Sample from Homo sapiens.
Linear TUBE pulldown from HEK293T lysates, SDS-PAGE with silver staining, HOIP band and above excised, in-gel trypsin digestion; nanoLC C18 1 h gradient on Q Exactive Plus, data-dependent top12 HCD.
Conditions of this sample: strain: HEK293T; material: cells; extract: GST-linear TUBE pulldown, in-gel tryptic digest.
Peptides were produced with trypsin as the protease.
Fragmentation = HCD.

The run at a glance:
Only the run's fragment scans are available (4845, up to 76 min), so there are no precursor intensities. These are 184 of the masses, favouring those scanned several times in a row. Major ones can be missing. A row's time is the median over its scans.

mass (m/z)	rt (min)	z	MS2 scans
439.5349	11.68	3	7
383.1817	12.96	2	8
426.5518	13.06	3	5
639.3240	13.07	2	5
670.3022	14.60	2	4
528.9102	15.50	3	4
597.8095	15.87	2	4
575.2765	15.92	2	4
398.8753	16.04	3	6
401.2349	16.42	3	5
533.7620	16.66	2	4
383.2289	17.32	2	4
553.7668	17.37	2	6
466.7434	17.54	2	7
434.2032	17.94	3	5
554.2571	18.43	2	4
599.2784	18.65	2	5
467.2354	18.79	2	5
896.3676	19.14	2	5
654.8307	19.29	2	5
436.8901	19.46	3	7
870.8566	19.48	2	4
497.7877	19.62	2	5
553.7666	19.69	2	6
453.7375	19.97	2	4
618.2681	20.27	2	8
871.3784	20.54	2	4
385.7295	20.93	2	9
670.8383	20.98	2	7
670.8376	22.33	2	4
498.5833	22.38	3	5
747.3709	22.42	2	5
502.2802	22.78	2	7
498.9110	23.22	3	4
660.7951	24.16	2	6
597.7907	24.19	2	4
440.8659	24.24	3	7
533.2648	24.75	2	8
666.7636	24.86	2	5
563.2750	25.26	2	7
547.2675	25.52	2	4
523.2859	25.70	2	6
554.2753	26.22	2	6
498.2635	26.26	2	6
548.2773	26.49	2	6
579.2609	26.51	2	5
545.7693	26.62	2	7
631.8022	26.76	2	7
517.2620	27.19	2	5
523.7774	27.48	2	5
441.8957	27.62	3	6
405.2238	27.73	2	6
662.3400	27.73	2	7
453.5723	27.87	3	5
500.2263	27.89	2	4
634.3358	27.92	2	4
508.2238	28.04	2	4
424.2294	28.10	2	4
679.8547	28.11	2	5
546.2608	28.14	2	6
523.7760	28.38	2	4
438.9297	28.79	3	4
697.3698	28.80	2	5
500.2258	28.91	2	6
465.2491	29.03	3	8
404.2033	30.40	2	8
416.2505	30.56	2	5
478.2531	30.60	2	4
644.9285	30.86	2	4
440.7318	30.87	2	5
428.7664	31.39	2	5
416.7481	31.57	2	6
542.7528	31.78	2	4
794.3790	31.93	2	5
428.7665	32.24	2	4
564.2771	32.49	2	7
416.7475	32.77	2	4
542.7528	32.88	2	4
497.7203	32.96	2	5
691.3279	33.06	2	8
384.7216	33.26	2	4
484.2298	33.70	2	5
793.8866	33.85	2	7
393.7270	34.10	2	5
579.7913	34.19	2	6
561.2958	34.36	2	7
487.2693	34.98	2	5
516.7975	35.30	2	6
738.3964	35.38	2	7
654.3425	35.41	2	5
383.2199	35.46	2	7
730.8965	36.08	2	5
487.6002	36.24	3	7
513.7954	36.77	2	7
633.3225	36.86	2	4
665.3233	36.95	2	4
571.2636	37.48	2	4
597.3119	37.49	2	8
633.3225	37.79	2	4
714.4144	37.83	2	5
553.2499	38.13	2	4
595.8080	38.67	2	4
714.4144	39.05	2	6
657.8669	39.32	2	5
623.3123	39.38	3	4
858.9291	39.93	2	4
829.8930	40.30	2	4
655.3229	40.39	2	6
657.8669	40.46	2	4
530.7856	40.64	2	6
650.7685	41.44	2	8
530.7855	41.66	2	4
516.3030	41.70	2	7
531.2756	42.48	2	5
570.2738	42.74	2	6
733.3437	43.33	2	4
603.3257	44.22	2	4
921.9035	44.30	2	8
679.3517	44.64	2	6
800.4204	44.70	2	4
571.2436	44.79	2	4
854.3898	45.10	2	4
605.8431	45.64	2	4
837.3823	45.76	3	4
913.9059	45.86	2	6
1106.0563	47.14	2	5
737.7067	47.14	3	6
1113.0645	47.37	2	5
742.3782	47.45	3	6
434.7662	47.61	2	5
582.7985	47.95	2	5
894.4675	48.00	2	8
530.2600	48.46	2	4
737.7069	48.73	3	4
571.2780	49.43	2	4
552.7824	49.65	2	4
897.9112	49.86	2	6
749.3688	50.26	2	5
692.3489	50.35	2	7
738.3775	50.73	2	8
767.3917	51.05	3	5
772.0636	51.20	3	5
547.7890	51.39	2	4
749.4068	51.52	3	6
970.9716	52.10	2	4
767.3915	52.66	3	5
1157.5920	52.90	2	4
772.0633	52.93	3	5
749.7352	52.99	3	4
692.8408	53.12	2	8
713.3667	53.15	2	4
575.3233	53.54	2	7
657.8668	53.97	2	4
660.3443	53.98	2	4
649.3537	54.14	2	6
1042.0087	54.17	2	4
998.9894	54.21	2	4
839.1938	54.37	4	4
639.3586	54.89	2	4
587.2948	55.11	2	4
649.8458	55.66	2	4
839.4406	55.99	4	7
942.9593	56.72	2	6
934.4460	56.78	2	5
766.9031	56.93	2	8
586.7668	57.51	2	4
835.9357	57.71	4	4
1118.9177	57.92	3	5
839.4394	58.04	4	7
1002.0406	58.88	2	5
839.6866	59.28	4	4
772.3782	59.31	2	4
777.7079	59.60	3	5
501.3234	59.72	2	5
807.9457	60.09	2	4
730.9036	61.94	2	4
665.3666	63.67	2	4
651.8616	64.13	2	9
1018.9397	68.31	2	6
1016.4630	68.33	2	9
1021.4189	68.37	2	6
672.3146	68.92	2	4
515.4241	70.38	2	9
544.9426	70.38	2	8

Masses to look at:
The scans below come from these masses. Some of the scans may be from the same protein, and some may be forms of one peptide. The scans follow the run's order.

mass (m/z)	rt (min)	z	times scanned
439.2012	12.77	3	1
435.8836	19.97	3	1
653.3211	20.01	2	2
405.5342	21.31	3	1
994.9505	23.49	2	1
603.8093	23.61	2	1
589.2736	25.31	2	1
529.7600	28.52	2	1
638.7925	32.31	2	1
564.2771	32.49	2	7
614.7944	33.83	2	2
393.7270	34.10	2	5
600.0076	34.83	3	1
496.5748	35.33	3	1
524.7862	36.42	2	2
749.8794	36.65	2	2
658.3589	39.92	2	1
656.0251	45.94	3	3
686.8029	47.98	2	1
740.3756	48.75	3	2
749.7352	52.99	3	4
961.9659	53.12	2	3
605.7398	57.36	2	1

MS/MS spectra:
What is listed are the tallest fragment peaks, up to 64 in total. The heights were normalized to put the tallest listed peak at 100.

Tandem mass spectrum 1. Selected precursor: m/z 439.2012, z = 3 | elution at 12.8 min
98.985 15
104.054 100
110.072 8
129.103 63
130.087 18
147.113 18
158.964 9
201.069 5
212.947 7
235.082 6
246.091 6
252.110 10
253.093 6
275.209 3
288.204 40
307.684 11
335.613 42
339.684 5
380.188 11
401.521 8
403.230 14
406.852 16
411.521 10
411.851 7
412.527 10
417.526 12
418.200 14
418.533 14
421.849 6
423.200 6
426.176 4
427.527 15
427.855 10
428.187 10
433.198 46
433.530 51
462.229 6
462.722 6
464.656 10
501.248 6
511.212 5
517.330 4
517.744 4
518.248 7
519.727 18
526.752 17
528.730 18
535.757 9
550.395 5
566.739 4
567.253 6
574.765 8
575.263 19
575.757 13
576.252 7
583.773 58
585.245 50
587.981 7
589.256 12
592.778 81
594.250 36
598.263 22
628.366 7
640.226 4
Candidate: MNEEKEELKK plus a calcium ion in place of two protons (+37.947 Da), site not determined 90%
Ion assignments: 104.054 (immonium M), 129.103 (y_1-H2O), 130.087 (y_1-NH3), 147.113 (y_1), 246.091 (b_2), 275.209 (y_2), 433.198 (prec-H2O+++), 433.530 (prec-NH3+++), 462.229 (y_7-H2O++), 462.722 (y_7-NH3++), 464.656 (b_7++), 526.752 (y_8-H2O++), 535.757 (y_8++), 583.773 (y_9-H2O++), 585.245 (b_9++), 592.778 (y_9++)

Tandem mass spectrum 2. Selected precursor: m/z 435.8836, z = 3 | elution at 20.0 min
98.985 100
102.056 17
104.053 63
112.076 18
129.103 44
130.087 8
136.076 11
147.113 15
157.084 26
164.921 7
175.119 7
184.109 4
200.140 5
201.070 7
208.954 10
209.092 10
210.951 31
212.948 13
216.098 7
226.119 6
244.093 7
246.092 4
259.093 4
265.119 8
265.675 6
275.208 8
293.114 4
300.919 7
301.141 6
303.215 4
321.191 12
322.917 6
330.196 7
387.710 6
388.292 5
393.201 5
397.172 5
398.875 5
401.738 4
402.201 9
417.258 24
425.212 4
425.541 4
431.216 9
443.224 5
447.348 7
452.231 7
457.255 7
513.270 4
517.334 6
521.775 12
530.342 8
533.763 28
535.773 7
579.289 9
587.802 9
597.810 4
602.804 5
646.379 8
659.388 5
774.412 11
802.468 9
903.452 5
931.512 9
Relative to scan 1, the neutral mass is about 9.95 Da lighter. Shared peaks include that scan's b_2, y_1 and y_2. Shifted by that mass, divided by the ion's charge: scan 1's y_9++ to 587.802.
Candidate: MNEEK(+27.99)EELKK 90%
Ion assignments: 102.056 (immonium E), 104.053 (immonium M), 129.103 (y_1-H2O), 130.087 (y_1-NH3), 147.113 (y_1), 246.092 (b_2), 275.208 (y_2), 388.292 (y_3), 401.738 (y_6++), 457.255 (y_7-H2O++), 517.334 (y_4), 521.775 (y_8-H2O++), 579.289 (y_9-NH3++), 587.802 (y_9++), 646.379 (y_5), 802.468 (y_6), 931.512 (y_7)

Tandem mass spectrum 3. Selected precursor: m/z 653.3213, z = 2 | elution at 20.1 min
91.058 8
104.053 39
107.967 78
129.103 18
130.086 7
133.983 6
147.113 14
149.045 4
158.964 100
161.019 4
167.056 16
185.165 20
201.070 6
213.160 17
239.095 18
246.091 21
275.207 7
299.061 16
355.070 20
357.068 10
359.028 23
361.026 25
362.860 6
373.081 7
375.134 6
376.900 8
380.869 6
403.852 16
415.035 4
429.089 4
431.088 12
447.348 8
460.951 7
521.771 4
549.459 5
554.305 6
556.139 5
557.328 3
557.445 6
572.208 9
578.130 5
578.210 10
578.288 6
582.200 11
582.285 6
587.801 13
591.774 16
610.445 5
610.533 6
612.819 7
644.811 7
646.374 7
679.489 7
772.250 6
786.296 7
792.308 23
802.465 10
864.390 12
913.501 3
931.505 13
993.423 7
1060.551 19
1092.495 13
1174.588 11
The same neutral mass as scan 2, at another charge and at about the same time. Recurring here: scan 2's b_2, y_1, y_2, y_5, y_6, y_7 and y_9++.
Candidate: MNEEK(+27.99)EELKK 90%
Ion assignments: 104.053 (immonium M), 129.103 (y_1-H2O), 130.086 (y_1-NH3), 147.113 (y_1), 246.091 (b_2), 275.207 (y_2), 375.134 (b_3), 521.771 (y_8-H2O++), 587.801 (y_9++), 644.811 (prec-NH3++), 646.374 (y_5), 802.465 (y_6), 913.501 (y_7-H2O), 931.505 (y_7), 1060.551 (y_8), 1174.588 (y_9)

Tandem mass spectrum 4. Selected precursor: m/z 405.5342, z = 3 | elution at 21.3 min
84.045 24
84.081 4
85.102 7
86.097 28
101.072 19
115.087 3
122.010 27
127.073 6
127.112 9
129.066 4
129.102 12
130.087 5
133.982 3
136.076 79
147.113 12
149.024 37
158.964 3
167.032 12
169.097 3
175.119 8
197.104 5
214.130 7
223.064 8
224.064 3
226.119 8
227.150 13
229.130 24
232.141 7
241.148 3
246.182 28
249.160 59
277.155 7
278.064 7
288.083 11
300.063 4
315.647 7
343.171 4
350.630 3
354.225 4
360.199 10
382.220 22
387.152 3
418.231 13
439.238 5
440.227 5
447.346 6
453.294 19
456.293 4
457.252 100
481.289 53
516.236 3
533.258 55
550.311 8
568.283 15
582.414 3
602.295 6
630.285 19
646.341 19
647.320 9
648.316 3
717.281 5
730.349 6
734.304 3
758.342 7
Candidate: GRPAVC[+45.9877]QPQGR 90%
Ion assignments: 84.045 (immonium Q-NH3), 101.072 (immonium Q), 175.119 (y_1), 197.104 (b_2-NH3), 214.130 (b_2), 229.130 (y_4++), 232.141 (y_2), 241.148 (b_5++), 315.647 (b_6++), 343.171 (y_3-NH3), 354.225 (a_4), 360.199 (y_3), 382.220 (b_4), 439.238 (y_4-H2O), 440.227 (y_4-NH3), 453.294 (a_5), 457.252 (y_4), 481.289 (b_5), 568.283 (y_5-NH3), 602.295 (a_6), 630.285 (b_6), 717.281 (y_6-NH3), 730.349 (a_7), 734.304 (y_6), 758.342 (b_7)

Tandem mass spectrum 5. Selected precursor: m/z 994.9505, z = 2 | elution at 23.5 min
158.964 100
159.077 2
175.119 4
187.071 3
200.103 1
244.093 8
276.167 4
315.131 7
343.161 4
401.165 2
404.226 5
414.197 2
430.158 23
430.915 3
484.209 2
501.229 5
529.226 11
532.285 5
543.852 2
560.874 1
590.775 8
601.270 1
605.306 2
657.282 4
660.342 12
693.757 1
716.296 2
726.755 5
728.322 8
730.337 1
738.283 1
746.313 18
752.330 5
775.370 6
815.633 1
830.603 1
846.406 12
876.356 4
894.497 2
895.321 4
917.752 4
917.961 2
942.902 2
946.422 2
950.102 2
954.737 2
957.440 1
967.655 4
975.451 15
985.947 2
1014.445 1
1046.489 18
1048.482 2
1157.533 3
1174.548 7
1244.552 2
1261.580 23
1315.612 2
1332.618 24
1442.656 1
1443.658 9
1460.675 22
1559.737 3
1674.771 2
Candidate: DAQDVQASQAEADQQQTR 99%
Ion assignments: 159.077 (a_2), 175.119 (y_1), 187.071 (b_2), 200.103 (int. AQ), 244.093 (int. QD), 276.167 (y_2), 315.131 (b_3), 343.161 (int. QDV), 404.226 (y_3), 414.197 (int. AQDV), 430.158 (b_4), 501.229 (a_5), 529.226 (b_5), 532.285 (y_4), 657.282 (b_6), 660.342 (y_5), 728.322 (b_7), 775.370 (y_6), 846.406 (y_7), 957.440 (y_8-H2O), 975.451 (y_8), 985.947 (prec-H2O++), 1014.445 (b_10), 1046.489 (y_9), 1174.548 (y_10), 1244.552 (y_11-NH3), 1261.580 (y_11), 1332.618 (y_12), 1442.656 (y_13-H2O), 1443.658 (y_13-NH3), 1460.675 (y_13), 1559.737 (y_14), 1674.771 (y_15)

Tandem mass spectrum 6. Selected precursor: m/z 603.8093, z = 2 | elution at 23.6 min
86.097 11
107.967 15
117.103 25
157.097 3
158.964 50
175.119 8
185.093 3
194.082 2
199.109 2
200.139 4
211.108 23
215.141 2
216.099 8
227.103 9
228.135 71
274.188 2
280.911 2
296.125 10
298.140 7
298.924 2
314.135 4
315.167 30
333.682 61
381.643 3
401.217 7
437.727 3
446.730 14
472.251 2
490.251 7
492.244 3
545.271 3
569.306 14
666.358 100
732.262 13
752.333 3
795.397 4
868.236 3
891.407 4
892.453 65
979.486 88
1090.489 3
Candidate: VQSPEPPAPER 99%
Ion assignments: 157.097 (int. SP-CO), 175.119 (y_1), 185.093 (int. SP), 199.109 (int. PE-CO), 200.139 (a_2), 211.108 (b_2-NH3), 216.099 (int. QS), 227.103 (int. PE), 228.135 (b_2), 296.125 (int. SPE-H2O), 298.140 (b_3-NH3), 314.135 (int. SPE), 315.167 (b_3), 333.682 (y_6++), 401.217 (y_3), 437.727 (y_8-H2O++), 446.730 (y_8++), 472.251 (y_4), 490.251 (y_9++), 492.244 (int. PEPPA), 545.271 (y_10-H2O++), 569.306 (y_5), 666.358 (y_6), 795.397 (y_7), 892.453 (y_8), 979.486 (y_9)

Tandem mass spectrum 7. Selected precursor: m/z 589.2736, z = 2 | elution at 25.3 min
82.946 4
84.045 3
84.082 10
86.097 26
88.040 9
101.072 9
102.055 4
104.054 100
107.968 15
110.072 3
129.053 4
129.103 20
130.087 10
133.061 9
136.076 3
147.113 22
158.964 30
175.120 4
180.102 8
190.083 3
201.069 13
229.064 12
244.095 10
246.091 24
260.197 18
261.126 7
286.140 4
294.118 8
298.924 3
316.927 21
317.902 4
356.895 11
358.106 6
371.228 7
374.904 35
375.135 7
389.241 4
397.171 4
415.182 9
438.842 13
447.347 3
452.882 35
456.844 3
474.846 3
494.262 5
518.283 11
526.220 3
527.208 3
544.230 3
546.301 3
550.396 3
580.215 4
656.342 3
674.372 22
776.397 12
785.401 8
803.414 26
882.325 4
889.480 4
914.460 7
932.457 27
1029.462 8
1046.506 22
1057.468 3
Relative to scan 3, the neutral mass is about 128.10 Da lighter. Shared peaks include that scan's b_2, b_3 and y_1. Moved by the same mass: scan 3's y_5 to 518.283 (y_4 here), y_6 to 674.372 (y_5 here), y_7 to 803.414 (y_6 here), y_8 to 932.457 (y_7 here), y_9 to 1046.506 (y_8 here).
Candidate: MNEEK(+27.99)EELK 90%
Ion assignments: 84.045 (immonium E-H2O), 84.082 (immonium K-NH3), 86.097 (immonium L/I), 102.055 (immonium E), 104.054 (immonium M), 129.103 (y_1-H2O), 130.087 (y_1-NH3), 147.113 (y_1), 229.064 (b_2-NH3), 244.095 (int. NE), 246.091 (b_2), 260.197 (y_2), 286.140 (int. EK(+27.99)), 358.106 (b_3-NH3), 371.228 (y_3-H2O), 375.135 (b_3), 389.241 (y_3), 397.171 (int. EEK(+27.99)-H2O), 415.182 (int. EEK(+27.99)), 518.283 (y_4), 544.230 (int. EEK(+27.99)E), 674.372 (y_5), 785.401 (y_6-H2O), 803.414 (y_6), 932.457 (y_7), 1046.506 (y_8)

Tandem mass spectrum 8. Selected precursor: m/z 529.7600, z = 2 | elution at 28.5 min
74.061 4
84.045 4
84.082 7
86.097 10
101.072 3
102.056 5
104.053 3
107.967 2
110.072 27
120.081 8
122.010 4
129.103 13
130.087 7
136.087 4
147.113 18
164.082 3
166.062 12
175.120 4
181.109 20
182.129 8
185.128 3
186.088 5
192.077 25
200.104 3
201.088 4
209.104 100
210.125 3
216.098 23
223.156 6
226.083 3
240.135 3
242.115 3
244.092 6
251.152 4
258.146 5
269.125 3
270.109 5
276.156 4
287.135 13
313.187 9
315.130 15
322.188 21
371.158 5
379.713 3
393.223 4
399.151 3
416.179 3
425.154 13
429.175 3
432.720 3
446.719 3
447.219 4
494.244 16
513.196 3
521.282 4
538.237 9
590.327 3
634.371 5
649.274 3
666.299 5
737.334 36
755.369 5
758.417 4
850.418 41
Candidate: AHIAQLC[+45.9877]EK 90%
Ion assignments: 84.045 (immonium E-H2O), 84.082 (immonium K-NH3), 86.097 (immonium L/I), 101.072 (immonium Q), 102.056 (immonium E), 110.072 (immonium H), 129.103 (y_1-H2O), 130.087 (y_1-NH3), 147.113 (y_1), 181.109 (a_2), 185.128 (int. IA), 200.104 (int. AQ), 209.104 (b_2), 223.156 (int. HI-CO), 251.152 (int. HI), 258.146 (y_2-H2O), 276.156 (y_2), 313.187 (int. IAQ), 322.188 (b_3), 393.223 (b_4), 425.154 (y_3), 494.244 (y_8++), 521.282 (b_5), 538.237 (y_4), 634.371 (b_6), 649.274 (y_5-NH3), 666.299 (y_5), 737.334 (y_6), 850.418 (y_7)

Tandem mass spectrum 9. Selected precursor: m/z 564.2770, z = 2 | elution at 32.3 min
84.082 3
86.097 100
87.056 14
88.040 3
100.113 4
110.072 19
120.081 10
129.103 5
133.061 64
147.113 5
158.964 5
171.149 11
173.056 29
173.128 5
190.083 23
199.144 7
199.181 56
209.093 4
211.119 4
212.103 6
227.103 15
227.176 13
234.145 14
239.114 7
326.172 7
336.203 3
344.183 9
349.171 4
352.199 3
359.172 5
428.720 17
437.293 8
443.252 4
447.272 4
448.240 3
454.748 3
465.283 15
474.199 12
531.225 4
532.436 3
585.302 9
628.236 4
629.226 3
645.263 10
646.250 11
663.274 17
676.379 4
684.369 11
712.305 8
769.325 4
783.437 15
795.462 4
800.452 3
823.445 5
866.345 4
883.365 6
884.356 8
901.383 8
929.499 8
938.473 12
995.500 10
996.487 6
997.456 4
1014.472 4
Candidate: not identified

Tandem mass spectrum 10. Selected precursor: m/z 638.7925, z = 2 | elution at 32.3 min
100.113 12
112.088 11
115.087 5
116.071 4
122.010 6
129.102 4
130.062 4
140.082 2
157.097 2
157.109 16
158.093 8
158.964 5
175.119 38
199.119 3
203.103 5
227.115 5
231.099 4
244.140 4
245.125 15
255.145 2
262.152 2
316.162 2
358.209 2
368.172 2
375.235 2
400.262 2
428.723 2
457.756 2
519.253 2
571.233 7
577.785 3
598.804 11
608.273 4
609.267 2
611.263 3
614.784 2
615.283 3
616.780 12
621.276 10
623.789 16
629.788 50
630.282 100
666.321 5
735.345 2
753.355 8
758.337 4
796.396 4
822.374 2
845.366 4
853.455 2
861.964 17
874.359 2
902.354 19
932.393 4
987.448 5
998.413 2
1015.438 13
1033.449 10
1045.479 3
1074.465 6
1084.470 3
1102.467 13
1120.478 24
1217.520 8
Candidate: RSTSSFSC[+45.9877]LSR 90%
Ion assignments: 112.088 (immonium R-NH3), 157.109 (y_1-H2O), 158.093 (y_1-NH3), 175.119 (y_1), 227.115 (b_2-NH3), 244.140 (b_2), 245.125 (y_2-NH3), 262.152 (y_2), 358.209 (y_3-NH3), 368.172 (b_7-H2O++), 375.235 (y_3), 519.253 (b_5), 611.263 (y_5), 629.788 (prec-H2O++), 630.282 (prec-NH3++), 666.321 (b_6), 735.345 (b_7-H2O), 753.355 (b_7), 758.337 (y_6), 845.366 (y_7), 874.359 (a_8), 902.354 (b_8), 932.393 (y_8), 998.413 (b_9-NH3), 1015.438 (b_9), 1033.449 (y_9), 1084.470 (b_10-H2O), 1102.467 (b_10), 1120.478 (y_10)

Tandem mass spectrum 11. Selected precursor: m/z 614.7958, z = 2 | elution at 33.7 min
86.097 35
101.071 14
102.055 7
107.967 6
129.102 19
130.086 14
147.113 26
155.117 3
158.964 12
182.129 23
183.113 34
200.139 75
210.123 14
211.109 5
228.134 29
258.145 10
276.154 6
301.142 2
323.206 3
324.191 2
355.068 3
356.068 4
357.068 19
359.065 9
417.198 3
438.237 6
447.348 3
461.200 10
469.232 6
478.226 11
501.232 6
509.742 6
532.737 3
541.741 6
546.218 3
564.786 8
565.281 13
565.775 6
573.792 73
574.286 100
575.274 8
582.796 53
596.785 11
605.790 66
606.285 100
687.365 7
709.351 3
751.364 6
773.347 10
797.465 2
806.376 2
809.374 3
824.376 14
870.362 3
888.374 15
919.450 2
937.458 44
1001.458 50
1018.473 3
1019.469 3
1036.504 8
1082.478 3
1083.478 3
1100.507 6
Candidate: QVLDNLTM(+15.99)EK + a sodium ion in place of a proton (+21.982 Da) (site open) 90%
Ion assignments: 86.097 (immonium L/I), 101.071 (a_1), 129.102 (y_1-H2O), 130.086 (y_1-NH3), 147.113 (y_1), 200.139 (a_2), 210.123 (b_2-H2O), 211.109 (b_2-NH3), 228.134 (b_2), 323.206 (b_3-H2O), 324.191 (b_3-NH3), 438.237 (b_4-H2O), 469.232 (y_8-CH4SO++), 501.232 (y_8++), 546.218 (y_4), 582.796 (prec-CH4SO++), 605.790 (prec-H2O++), 606.285 (prec-NH3++), 709.351 (y_6-CH4SO), 773.347 (y_6), 824.376 (y_7-CH4SO), 870.362 (y_7-H2O), 888.374 (y_7), 937.458 (y_8-CH4SO), 1001.458 (y_8), 1082.478 (b_9), 1083.478 (b_9 M+1)

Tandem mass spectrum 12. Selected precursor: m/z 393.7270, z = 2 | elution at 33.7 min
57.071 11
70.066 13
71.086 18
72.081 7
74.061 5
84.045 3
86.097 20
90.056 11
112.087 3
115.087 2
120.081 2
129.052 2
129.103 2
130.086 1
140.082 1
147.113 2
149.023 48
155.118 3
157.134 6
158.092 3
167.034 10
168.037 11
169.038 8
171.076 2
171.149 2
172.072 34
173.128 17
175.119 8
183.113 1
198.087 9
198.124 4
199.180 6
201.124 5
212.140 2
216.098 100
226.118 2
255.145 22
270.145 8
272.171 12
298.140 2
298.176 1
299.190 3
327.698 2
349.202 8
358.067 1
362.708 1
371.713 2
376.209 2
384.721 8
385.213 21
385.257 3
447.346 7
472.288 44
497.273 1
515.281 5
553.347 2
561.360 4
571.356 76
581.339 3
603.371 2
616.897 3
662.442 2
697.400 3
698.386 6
Candidate: KEGSLPR 50%; or NSLLSPR 10%
Ion assignments for the leading candidate: 70.066 (immonium P), 84.045 (immonium E-H2O), 86.097 (immonium L/I), 112.087 (immonium R-NH3), 158.092 (y_1-NH3), 175.119 (y_1), 255.145 (y_2-NH3), 272.171 (y_2), 298.140 (b_3-NH3), 298.176 (int. SLP), 384.721 (prec-H2O++), 385.213 (prec-NH3++), 385.257 (y_3), 472.288 (y_4), 497.273 (b_5-H2O), 515.281 (b_5)

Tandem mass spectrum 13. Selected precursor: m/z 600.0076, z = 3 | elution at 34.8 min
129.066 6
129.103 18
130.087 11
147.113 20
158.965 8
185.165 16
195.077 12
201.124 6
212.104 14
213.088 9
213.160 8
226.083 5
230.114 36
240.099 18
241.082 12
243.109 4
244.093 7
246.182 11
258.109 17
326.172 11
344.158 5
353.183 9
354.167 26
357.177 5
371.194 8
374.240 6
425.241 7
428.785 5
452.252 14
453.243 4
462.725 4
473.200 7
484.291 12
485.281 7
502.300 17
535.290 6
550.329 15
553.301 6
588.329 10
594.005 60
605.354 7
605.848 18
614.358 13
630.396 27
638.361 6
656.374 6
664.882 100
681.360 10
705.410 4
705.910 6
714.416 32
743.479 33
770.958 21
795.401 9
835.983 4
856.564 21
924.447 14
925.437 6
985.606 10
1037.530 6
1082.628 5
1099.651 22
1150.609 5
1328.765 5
Candidate: QELVTQNELLKQQVK 99%
Ion assignments: 129.103 (y_1-H2O), 130.087 (y_1-NH3), 147.113 (y_1), 185.165 (int. LV-CO), 201.124 (int. VT), 213.160 (int. LV), 226.083 (int. NE-H2O), 230.114 (a_2), 240.099 (b_2-H2O), 241.082 (b_2-NH3), 243.109 (int. QN), 244.093 (int. NE), 246.182 (y_2), 258.109 (b_2), 344.158 (int. TQN), 353.183 (b_3-H2O), 354.167 (b_3-NH3), 357.177 (int. NEL), 371.194 (b_3), 374.240 (y_3), 428.785 (y_7++), 452.252 (b_4-H2O), 473.200 (int. TQNE), 484.291 (y_4-H2O), 502.300 (y_4), 550.329 (y_9++), 553.301 (b_5-H2O), 594.005 (prec-H2O+++), 605.354 (y_10-H2O++), 605.848 (y_10-NH3++), 614.358 (y_10++), 630.396 (y_5), 656.374 (y_11-NH3++), 664.882 (y_11++), 681.360 (b_6-H2O), 705.410 (y_12-H2O++), 705.910 (y_12-H2O++ M+1), 714.416 (y_12++), 743.479 (y_6), 770.958 (y_13++), 795.401 (b_7-H2O), 856.564 (y_7), 924.447 (b_8-H2O), 985.606 (y_8), 1037.530 (b_9-H2O), 1082.628 (y_9-NH3), 1099.651 (y_9), 1150.609 (b_10-H2O), 1328.765 (y_11)

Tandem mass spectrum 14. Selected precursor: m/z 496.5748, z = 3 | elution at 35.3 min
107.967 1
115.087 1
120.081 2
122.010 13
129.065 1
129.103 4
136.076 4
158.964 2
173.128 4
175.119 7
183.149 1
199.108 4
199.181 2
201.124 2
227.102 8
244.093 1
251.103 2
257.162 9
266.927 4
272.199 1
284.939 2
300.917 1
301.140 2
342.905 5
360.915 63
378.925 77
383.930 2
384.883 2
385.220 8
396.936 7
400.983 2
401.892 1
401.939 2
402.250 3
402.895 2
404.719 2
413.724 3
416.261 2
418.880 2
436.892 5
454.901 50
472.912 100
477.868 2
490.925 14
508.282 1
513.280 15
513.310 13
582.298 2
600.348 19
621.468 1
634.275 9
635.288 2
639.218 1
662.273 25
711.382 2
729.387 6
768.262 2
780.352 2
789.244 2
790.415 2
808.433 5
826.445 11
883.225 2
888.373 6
Candidate: RLDQC[+45.9877]PESPLQR 90%
Ion assignments: 175.119 (y_1), 257.162 (y_4++), 385.220 (b_3), 404.719 (y_7-H2O++), 413.724 (y_7++), 416.261 (y_3), 513.280 (b_4), 513.310 (y_4), 600.348 (y_5), 662.273 (b_5), 711.382 (y_6-H2O), 729.387 (y_6), 808.433 (y_7-H2O), 826.445 (y_7), 888.373 (b_7)

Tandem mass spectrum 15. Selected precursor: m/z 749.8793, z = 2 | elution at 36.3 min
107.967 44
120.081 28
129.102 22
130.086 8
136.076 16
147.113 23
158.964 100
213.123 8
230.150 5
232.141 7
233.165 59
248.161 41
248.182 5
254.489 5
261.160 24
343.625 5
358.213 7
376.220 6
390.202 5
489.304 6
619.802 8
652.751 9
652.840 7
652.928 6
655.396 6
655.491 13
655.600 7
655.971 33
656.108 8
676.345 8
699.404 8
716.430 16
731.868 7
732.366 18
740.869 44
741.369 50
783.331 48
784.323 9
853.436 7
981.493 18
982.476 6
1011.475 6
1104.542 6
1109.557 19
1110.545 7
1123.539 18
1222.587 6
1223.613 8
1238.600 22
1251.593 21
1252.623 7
Candidate: FLEQQNQVLETK with a sodium ion in place of a proton (+21.982 Da) (unlocalised) 90%
Ion assignments: 120.081 (immonium F), 129.102 (y_1-H2O), 130.086 (y_1-NH3), 147.113 (y_1), 230.150 (y_2-H2O), 233.165 (a_2), 248.161 (y_2), 261.160 (b_2), 390.202 (b_3), 619.802 (y_10++), 676.345 (y_11++), 740.869 (prec-H2O++), 741.369 (prec-NH3++), 853.436 (y_7), 981.493 (y_8), 1109.557 (y_9), 1238.600 (y_10), 1251.593 (b_10)

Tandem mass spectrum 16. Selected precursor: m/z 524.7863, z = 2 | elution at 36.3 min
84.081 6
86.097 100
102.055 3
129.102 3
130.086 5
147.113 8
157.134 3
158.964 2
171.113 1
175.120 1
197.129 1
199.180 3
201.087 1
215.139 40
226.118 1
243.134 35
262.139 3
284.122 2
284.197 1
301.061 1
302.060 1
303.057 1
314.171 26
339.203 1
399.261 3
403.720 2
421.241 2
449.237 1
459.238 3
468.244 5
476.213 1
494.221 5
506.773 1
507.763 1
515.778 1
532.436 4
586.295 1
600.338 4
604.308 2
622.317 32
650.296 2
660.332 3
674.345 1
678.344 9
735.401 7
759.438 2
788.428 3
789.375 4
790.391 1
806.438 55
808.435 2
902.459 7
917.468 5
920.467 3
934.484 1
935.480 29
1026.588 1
Candidate: no reliable match

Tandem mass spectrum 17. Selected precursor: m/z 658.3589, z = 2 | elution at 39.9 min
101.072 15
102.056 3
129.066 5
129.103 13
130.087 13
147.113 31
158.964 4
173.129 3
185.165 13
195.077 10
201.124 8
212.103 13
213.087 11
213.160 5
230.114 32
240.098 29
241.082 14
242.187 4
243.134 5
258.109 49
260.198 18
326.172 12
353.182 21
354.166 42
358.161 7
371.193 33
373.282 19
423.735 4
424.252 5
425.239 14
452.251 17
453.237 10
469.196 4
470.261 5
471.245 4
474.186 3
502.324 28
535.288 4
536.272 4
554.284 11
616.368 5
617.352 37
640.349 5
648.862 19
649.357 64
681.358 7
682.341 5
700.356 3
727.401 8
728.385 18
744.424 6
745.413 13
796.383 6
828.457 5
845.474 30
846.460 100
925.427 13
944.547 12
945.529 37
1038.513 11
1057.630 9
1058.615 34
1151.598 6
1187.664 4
Compared with scan 13, the neutral mass is about 482.30 Da lighter. Recurring here: scan 13's b_2, b_3 and y_1. Moved by the same mass, divided by the ion's charge: scan 13's y_9 to 617.352 (y_5 here), y_11 to 846.460 (y_7 here), y_11++ to 423.735 (y_7++ here).
Candidate: QELVTQN(+0.98)ELLK 95%
Ion assignments: 101.072 (a_1), 102.056 (immonium E), 129.103 (y_1-H2O), 130.087 (y_1-NH3), 147.113 (y_1), 173.129 (int. VT-CO), 185.165 (int. LV-CO), 201.124 (int. VT), 213.160 (int. LV), 230.114 (a_2), 240.098 (b_2-H2O), 241.082 (b_2-NH3), 242.187 (y_2-H2O), 243.134 (int. EL), 258.109 (b_2), 260.198 (y_2), 353.182 (b_3-H2O), 354.166 (b_3-NH3), 358.161 (int. N(+0.98)EL), 371.193 (b_3), 373.282 (y_3), 423.735 (y_7++), 452.251 (b_4-H2O), 453.237 (b_4-NH3), 470.261 (b_4), 471.245 (int. N(+0.98)ELL), 474.186 (int. TQN(+0.98)E), 502.324 (y_4), 554.284 (b_5-NH3), 617.352 (y_5), 649.357 (prec-H2O++), 681.358 (b_6-H2O), 682.341 (b_6-NH3), 727.401 (y_6-H2O), 728.385 (y_6-NH3), 745.413 (y_6), 796.383 (b_7-H2O), 828.457 (y_7-H2O), 846.460 (y_7), 925.427 (b_8-H2O), 945.529 (y_8), 1038.513 (b_9-H2O), 1058.615 (y_9), 1151.598 (b_10-H2O), 1187.664 (y_10)

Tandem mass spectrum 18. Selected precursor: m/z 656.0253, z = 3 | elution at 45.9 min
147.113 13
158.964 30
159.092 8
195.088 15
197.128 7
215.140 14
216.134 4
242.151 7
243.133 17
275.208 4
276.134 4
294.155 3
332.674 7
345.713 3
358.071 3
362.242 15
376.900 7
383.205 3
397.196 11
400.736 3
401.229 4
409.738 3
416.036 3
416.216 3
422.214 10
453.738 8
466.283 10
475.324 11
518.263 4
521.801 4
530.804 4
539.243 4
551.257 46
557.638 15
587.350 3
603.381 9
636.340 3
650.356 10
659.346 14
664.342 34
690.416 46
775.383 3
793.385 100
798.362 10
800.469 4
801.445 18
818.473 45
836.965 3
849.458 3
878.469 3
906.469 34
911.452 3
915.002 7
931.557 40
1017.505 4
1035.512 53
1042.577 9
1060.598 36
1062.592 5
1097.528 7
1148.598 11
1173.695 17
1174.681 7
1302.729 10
Candidate: HGVQELEIELQSQLSKK 99%
Ion assignments: 147.113 (y_1), 195.088 (b_2), 215.140 (int. EL-CO), 216.134 (int. SK), 242.151 (int. LQ), 243.133 (int. EL), 275.208 (y_2), 276.134 (b_5++), 294.155 (b_3), 332.674 (b_6++), 345.713 (y_6++), 362.242 (y_3), 397.196 (b_7++), 400.736 (y_7-H2O++), 401.229 (y_7-NH3++), 409.738 (y_7++), 416.216 (int. SQLS), 422.214 (b_4), 453.738 (b_8++), 466.283 (y_8++), 475.324 (y_4), 518.263 (b_9++), 521.801 (y_9-H2O++), 530.804 (y_9++), 551.257 (b_5), 587.350 (y_10++), 603.381 (y_5), 650.356 (prec-NH3+++), 664.342 (b_6), 690.416 (y_6), 793.385 (b_7), 800.469 (y_7-H2O), 801.445 (y_7-NH3), 818.473 (y_7), 836.965 (y_14++), 878.469 (a_8), 906.469 (b_8), 915.002 (y_16++), 931.557 (y_8), 1017.505 (b_9-H2O), 1035.512 (b_9), 1060.598 (y_9), 1148.598 (b_10), 1173.695 (y_10), 1302.729 (y_11)

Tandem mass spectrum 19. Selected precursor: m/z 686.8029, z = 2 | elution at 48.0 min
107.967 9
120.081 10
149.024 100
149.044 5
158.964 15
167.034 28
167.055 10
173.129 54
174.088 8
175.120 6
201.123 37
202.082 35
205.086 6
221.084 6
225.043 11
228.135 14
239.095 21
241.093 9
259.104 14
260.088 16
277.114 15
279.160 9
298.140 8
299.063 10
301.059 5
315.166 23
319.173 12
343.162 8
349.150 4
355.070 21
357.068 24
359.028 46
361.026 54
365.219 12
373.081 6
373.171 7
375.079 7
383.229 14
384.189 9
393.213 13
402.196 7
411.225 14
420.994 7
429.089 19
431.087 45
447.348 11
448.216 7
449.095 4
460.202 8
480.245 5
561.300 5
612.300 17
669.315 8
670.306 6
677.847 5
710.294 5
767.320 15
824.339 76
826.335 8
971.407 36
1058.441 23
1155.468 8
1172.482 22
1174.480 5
Candidate: SLNSFGGC[+45.9877]LEGSR 90%
Ion assignments: 120.081 (immonium F), 173.129 (a_2), 175.120 (y_1), 201.123 (b_2), 298.140 (b_3-NH3), 315.166 (b_3), 319.173 (y_3), 349.150 (int. NSF), 384.189 (b_4-H2O), 402.196 (b_4), 448.216 (y_4), 561.300 (y_5), 710.294 (y_6), 767.320 (y_7), 824.339 (y_8), 971.407 (y_9), 1058.441 (y_10), 1172.482 (y_11)

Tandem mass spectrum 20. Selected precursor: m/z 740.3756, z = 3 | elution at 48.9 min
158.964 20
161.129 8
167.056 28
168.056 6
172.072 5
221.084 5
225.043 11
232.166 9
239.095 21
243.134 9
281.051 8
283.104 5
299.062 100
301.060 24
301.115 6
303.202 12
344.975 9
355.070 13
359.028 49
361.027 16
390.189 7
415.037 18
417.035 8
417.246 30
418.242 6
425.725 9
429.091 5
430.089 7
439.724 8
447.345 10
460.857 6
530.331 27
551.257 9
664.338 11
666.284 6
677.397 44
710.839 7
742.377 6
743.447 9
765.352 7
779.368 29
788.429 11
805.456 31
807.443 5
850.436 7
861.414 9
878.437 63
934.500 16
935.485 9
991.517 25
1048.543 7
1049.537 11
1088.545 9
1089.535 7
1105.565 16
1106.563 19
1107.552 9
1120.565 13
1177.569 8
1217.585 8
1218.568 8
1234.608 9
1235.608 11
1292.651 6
Candidate: unidentified

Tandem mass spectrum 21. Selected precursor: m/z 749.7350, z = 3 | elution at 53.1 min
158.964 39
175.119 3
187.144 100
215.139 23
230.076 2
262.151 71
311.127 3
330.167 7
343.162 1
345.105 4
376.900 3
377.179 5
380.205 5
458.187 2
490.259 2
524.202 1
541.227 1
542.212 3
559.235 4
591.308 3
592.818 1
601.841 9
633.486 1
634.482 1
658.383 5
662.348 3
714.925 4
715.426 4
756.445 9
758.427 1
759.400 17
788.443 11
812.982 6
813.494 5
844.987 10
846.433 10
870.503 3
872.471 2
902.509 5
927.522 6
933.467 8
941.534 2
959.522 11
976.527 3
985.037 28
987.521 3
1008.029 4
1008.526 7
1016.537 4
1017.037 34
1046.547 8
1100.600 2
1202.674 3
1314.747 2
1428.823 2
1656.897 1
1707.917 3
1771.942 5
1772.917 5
Candidate: no reliable match

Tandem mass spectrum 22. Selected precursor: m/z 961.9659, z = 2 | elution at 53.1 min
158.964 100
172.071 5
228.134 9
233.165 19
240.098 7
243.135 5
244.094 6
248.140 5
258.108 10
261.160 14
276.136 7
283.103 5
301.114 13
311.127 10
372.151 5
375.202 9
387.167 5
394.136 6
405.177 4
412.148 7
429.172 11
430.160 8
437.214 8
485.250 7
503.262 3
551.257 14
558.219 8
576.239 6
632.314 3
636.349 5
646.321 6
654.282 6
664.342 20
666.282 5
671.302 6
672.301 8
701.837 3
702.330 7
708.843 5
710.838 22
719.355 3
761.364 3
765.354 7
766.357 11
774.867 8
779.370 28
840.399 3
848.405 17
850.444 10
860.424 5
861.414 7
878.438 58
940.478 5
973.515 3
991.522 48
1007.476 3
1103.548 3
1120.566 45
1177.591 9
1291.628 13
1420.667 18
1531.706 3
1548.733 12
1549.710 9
Candidate: unassigned

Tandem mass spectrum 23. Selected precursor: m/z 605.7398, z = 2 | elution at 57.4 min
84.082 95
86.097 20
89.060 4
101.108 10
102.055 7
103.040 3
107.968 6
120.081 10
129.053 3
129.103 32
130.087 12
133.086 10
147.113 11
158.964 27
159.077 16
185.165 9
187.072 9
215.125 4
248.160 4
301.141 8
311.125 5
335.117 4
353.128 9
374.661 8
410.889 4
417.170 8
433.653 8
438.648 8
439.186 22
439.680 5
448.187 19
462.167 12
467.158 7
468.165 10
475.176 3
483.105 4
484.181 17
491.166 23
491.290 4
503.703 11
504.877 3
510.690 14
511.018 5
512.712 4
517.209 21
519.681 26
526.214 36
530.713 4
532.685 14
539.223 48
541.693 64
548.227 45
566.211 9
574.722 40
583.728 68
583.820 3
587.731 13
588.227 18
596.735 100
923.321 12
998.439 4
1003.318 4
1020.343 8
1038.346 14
Candidate: DAEEWFFTK and a calcium ion in place of two protons (+37.947 Da), position not fixed by the fragments 90%
Ion assignments: 84.082 (immonium K-NH3), 101.108 (immonium K), 102.055 (immonium E), 120.081 (immonium F), 129.103 (y_1-H2O), 130.087 (y_1-NH3), 147.113 (y_1), 159.077 (a_2), 187.072 (b_2), 248.160 (y_2), 439.186 (y_6-H2O++), 448.187 (y_6++), 483.105 (b_4), 503.703 (y_7-H2O++), 512.712 (y_7++), 539.223 (y_8-H2O++), 548.227 (y_8++), 596.735 (prec-H2O++)

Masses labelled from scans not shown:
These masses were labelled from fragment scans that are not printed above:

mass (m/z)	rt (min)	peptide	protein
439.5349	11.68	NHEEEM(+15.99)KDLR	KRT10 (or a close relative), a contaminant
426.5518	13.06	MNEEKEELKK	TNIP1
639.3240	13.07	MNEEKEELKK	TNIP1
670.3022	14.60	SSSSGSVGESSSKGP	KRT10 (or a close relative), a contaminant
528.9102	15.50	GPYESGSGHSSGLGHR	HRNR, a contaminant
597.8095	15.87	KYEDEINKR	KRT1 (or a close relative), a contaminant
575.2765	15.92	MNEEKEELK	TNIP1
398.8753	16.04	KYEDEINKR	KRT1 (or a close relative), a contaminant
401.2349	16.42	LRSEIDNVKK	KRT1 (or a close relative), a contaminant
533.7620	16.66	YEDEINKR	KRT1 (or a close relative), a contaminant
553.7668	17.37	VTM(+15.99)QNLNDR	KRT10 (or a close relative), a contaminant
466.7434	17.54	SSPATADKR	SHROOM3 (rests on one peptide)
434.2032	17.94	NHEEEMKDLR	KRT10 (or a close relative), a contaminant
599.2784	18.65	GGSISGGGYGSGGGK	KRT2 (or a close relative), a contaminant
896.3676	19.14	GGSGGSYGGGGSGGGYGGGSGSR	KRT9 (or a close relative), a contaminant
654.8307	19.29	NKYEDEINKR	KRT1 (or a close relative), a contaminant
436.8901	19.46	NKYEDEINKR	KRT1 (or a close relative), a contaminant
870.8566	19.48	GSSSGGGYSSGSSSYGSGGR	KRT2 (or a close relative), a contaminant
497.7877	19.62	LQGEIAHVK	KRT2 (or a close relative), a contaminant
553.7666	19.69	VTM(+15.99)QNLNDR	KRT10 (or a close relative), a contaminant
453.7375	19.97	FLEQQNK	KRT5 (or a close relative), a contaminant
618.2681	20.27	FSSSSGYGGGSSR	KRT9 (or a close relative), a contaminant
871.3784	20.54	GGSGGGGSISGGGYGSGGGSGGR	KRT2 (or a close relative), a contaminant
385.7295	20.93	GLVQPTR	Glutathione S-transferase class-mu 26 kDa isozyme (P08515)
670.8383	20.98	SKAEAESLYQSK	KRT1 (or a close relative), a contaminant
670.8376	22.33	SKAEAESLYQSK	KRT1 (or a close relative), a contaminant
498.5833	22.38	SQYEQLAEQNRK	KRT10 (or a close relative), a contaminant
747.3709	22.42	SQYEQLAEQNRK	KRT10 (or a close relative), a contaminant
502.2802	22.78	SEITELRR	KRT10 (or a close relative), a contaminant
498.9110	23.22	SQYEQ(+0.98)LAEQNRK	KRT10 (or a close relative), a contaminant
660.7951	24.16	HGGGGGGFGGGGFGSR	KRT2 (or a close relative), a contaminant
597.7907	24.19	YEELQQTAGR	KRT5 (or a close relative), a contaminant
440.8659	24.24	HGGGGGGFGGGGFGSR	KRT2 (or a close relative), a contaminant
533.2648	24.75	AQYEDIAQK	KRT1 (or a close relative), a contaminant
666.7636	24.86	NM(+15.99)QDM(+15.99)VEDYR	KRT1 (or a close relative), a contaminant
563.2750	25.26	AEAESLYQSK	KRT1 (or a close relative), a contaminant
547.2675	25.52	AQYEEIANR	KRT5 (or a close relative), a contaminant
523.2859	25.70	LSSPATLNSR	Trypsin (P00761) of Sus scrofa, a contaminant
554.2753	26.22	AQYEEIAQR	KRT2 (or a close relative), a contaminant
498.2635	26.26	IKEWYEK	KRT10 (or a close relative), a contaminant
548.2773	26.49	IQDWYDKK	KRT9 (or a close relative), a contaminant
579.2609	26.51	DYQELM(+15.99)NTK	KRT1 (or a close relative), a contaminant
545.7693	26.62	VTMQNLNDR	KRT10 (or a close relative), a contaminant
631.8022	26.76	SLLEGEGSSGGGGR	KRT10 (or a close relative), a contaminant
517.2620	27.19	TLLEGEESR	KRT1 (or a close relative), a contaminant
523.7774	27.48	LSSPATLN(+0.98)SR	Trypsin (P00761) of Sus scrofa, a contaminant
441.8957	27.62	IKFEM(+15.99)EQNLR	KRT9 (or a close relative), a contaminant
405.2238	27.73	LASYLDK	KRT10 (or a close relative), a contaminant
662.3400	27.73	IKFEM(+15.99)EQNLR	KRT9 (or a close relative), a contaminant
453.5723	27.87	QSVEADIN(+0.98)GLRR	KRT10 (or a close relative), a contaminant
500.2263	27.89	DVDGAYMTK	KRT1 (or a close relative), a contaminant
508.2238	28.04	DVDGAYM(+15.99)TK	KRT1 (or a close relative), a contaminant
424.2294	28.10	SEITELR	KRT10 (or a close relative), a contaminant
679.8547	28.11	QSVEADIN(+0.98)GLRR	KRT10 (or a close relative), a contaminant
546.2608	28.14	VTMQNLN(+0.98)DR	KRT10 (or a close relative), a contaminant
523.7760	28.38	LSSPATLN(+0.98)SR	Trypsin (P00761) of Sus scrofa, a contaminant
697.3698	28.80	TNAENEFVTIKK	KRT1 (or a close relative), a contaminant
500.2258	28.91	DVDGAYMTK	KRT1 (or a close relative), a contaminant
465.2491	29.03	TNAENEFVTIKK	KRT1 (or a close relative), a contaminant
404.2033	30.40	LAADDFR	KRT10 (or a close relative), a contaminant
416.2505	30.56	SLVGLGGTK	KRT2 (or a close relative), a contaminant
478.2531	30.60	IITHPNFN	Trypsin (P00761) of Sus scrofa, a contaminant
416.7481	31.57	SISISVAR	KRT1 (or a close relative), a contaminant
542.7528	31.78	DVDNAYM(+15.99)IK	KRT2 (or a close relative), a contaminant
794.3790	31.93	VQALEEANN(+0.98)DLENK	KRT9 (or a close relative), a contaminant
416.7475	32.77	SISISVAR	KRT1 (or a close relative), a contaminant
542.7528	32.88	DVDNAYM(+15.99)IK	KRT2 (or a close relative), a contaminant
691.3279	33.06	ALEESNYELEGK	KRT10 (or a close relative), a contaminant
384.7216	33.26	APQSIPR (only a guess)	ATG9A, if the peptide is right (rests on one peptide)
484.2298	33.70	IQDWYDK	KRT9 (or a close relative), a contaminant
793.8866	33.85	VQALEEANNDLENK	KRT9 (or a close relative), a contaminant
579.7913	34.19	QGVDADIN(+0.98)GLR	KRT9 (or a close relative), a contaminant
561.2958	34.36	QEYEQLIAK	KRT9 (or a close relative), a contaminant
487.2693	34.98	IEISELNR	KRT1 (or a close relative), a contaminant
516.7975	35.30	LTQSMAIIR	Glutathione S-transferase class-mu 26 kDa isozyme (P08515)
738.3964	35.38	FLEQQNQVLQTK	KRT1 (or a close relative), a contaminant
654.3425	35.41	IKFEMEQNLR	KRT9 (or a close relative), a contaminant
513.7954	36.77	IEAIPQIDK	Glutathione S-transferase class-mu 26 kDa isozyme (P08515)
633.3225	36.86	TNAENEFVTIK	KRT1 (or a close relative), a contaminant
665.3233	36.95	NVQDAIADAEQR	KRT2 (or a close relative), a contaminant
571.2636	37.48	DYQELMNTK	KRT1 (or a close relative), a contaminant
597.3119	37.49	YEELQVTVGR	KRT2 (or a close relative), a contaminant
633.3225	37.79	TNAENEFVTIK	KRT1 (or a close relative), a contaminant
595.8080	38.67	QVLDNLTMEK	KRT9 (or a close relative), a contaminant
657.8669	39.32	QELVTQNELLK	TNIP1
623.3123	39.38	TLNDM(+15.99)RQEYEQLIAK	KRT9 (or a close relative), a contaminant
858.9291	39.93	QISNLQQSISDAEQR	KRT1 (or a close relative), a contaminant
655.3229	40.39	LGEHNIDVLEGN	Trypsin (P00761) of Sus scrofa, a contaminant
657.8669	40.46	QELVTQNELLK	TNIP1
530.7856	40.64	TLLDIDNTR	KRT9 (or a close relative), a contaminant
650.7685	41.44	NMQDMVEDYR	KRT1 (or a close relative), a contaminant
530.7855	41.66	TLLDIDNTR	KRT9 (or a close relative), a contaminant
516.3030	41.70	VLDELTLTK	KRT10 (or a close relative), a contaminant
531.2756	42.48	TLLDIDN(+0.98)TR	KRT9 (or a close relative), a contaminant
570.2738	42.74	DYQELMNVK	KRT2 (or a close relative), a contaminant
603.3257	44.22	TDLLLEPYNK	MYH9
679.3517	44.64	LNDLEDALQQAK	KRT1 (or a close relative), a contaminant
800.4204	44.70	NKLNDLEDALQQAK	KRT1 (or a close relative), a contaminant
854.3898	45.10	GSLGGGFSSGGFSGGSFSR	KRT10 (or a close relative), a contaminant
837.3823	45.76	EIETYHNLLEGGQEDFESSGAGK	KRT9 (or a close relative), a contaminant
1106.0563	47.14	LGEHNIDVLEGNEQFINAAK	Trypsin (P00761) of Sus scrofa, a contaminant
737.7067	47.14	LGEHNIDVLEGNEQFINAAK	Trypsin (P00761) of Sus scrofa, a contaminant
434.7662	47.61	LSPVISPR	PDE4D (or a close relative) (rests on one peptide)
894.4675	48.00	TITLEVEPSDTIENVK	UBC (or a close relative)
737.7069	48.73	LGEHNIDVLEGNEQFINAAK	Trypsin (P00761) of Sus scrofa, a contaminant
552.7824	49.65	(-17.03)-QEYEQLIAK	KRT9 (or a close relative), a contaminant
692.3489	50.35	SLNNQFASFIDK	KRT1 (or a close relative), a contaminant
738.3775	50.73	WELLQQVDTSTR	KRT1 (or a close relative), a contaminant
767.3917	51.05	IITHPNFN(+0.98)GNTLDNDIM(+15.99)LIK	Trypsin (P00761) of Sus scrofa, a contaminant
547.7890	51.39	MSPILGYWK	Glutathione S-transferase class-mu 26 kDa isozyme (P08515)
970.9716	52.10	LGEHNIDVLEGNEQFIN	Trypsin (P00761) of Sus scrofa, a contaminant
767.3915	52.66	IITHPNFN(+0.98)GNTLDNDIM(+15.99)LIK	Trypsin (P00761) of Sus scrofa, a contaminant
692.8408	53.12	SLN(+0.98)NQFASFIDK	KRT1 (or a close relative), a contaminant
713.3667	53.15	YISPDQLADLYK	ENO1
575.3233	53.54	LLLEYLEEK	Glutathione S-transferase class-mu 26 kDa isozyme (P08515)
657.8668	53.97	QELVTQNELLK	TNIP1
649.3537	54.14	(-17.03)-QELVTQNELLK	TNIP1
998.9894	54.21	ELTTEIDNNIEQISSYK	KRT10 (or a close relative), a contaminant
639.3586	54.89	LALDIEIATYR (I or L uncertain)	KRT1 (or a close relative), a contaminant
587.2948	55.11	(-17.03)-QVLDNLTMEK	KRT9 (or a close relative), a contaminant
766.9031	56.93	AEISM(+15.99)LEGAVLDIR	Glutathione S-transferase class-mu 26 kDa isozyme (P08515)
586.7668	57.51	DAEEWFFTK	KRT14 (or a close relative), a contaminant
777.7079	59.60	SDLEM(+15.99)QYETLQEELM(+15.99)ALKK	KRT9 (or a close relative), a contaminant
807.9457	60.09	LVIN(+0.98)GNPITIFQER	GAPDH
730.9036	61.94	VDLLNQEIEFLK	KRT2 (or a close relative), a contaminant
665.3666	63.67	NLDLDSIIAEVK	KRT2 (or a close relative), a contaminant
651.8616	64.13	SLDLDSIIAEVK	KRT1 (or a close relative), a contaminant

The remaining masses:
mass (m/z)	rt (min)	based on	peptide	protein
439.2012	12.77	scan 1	MNEEKEELKK with a calcium ion in place of two protons (+37.947 Da) (unlocalised)	TNIP1
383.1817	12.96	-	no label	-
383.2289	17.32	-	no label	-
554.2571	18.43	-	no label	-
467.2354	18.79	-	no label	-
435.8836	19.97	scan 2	MNEEK(+27.99)EELKK	TNIP1
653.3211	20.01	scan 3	MNEEK(+27.99)EELKK	TNIP1
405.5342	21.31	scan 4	GRPAVC[+45.9877]QPQGR	KPRP (or a close relative), a contaminant
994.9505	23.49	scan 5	DAQDVQASQAEADQQQTR	RRBP1
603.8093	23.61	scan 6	VQSPEPPAPER	SCRIB
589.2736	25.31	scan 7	MNEEK(+27.99)EELK	TNIP1
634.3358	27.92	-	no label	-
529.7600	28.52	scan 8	AHIAQLC[+45.9877]EK	CLTC (or a close relative)
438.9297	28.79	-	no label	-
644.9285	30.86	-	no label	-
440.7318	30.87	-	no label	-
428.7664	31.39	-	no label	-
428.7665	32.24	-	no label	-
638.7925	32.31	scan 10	RSTSSFSC[+45.9877]LSR	KRT2 (or a close relative), a contaminant
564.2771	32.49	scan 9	no label	-
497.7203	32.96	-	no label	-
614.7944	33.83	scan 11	QVLDNLTM(+15.99)EK, carrying a sodium ion in place of a proton (+21.982 Da) at an undetermined site	KRT9 (or a close relative), a contaminant
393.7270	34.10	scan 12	KEGSLPR (uncertain)	-
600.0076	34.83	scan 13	QELVTQNELLKQQVK	TNIP1
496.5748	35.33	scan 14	RLDQC[+45.9877]PESPLQR	KPRP (or a close relative), a contaminant
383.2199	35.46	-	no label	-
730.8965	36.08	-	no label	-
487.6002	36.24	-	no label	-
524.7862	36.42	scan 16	no label	-
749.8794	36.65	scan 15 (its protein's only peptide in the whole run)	FLEQQNQVLETK with a sodium ion in place of a proton (+21.982 Da) (unlocalised)	KRT73 (or a close relative), a contaminant (rests on one peptide)
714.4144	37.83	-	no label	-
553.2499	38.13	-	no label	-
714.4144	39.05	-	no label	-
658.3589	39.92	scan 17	QELVTQN(+0.98)ELLK	TNIP1
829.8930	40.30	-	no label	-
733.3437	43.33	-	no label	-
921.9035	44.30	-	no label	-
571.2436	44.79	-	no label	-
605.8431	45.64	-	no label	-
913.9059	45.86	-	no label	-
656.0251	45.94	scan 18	HGVQELEIELQSQLSKK	KRT9 (or a close relative), a contaminant
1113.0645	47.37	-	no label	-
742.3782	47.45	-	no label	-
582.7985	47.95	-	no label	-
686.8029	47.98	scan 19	SLNSFGGC[+45.9877]LEGSR	KRT78 (or a close relative), a contaminant
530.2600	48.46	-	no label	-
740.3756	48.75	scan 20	no label	-
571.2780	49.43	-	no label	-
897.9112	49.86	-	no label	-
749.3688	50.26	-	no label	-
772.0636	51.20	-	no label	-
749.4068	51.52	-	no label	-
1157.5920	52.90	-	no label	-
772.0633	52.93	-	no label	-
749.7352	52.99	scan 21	no label	-
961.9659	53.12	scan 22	no label	-
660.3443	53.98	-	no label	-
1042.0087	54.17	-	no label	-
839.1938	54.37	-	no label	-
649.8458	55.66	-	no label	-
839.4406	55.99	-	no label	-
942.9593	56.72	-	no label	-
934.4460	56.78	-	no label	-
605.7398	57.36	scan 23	DAEEWFFTK plus a calcium ion in place of two protons (+37.947 Da), site not determined	KRT14 (or a close relative), a contaminant
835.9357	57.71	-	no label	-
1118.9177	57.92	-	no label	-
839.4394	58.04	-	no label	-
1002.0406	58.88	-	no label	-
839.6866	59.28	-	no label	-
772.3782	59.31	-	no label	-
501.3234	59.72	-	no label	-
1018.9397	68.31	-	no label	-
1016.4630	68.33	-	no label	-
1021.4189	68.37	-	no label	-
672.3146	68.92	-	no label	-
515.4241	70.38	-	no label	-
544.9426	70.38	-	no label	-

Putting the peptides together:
- Scans 1, 2, 3, 7, 13 and 17: 4 peptides of TNFAIP3-interacting protein 1 (TNIP1, Q15025). These scans cover residues 453-467 and 483-492 of its 636 residues.
- Scans 4 and 14: 2 peptides of Keratinocyte proline-rich protein (KPRP, Q5T749), a common contaminant. These scans cover residues 167-177 and 387-398 of its 579 residues.
- Scans 11 and 18: 2 peptides of Keratin, type I cytoskeletal 9 (KRT9, P35527), a common contaminant. These scans cover residues 262-271 and 375-391 of its 623 residues.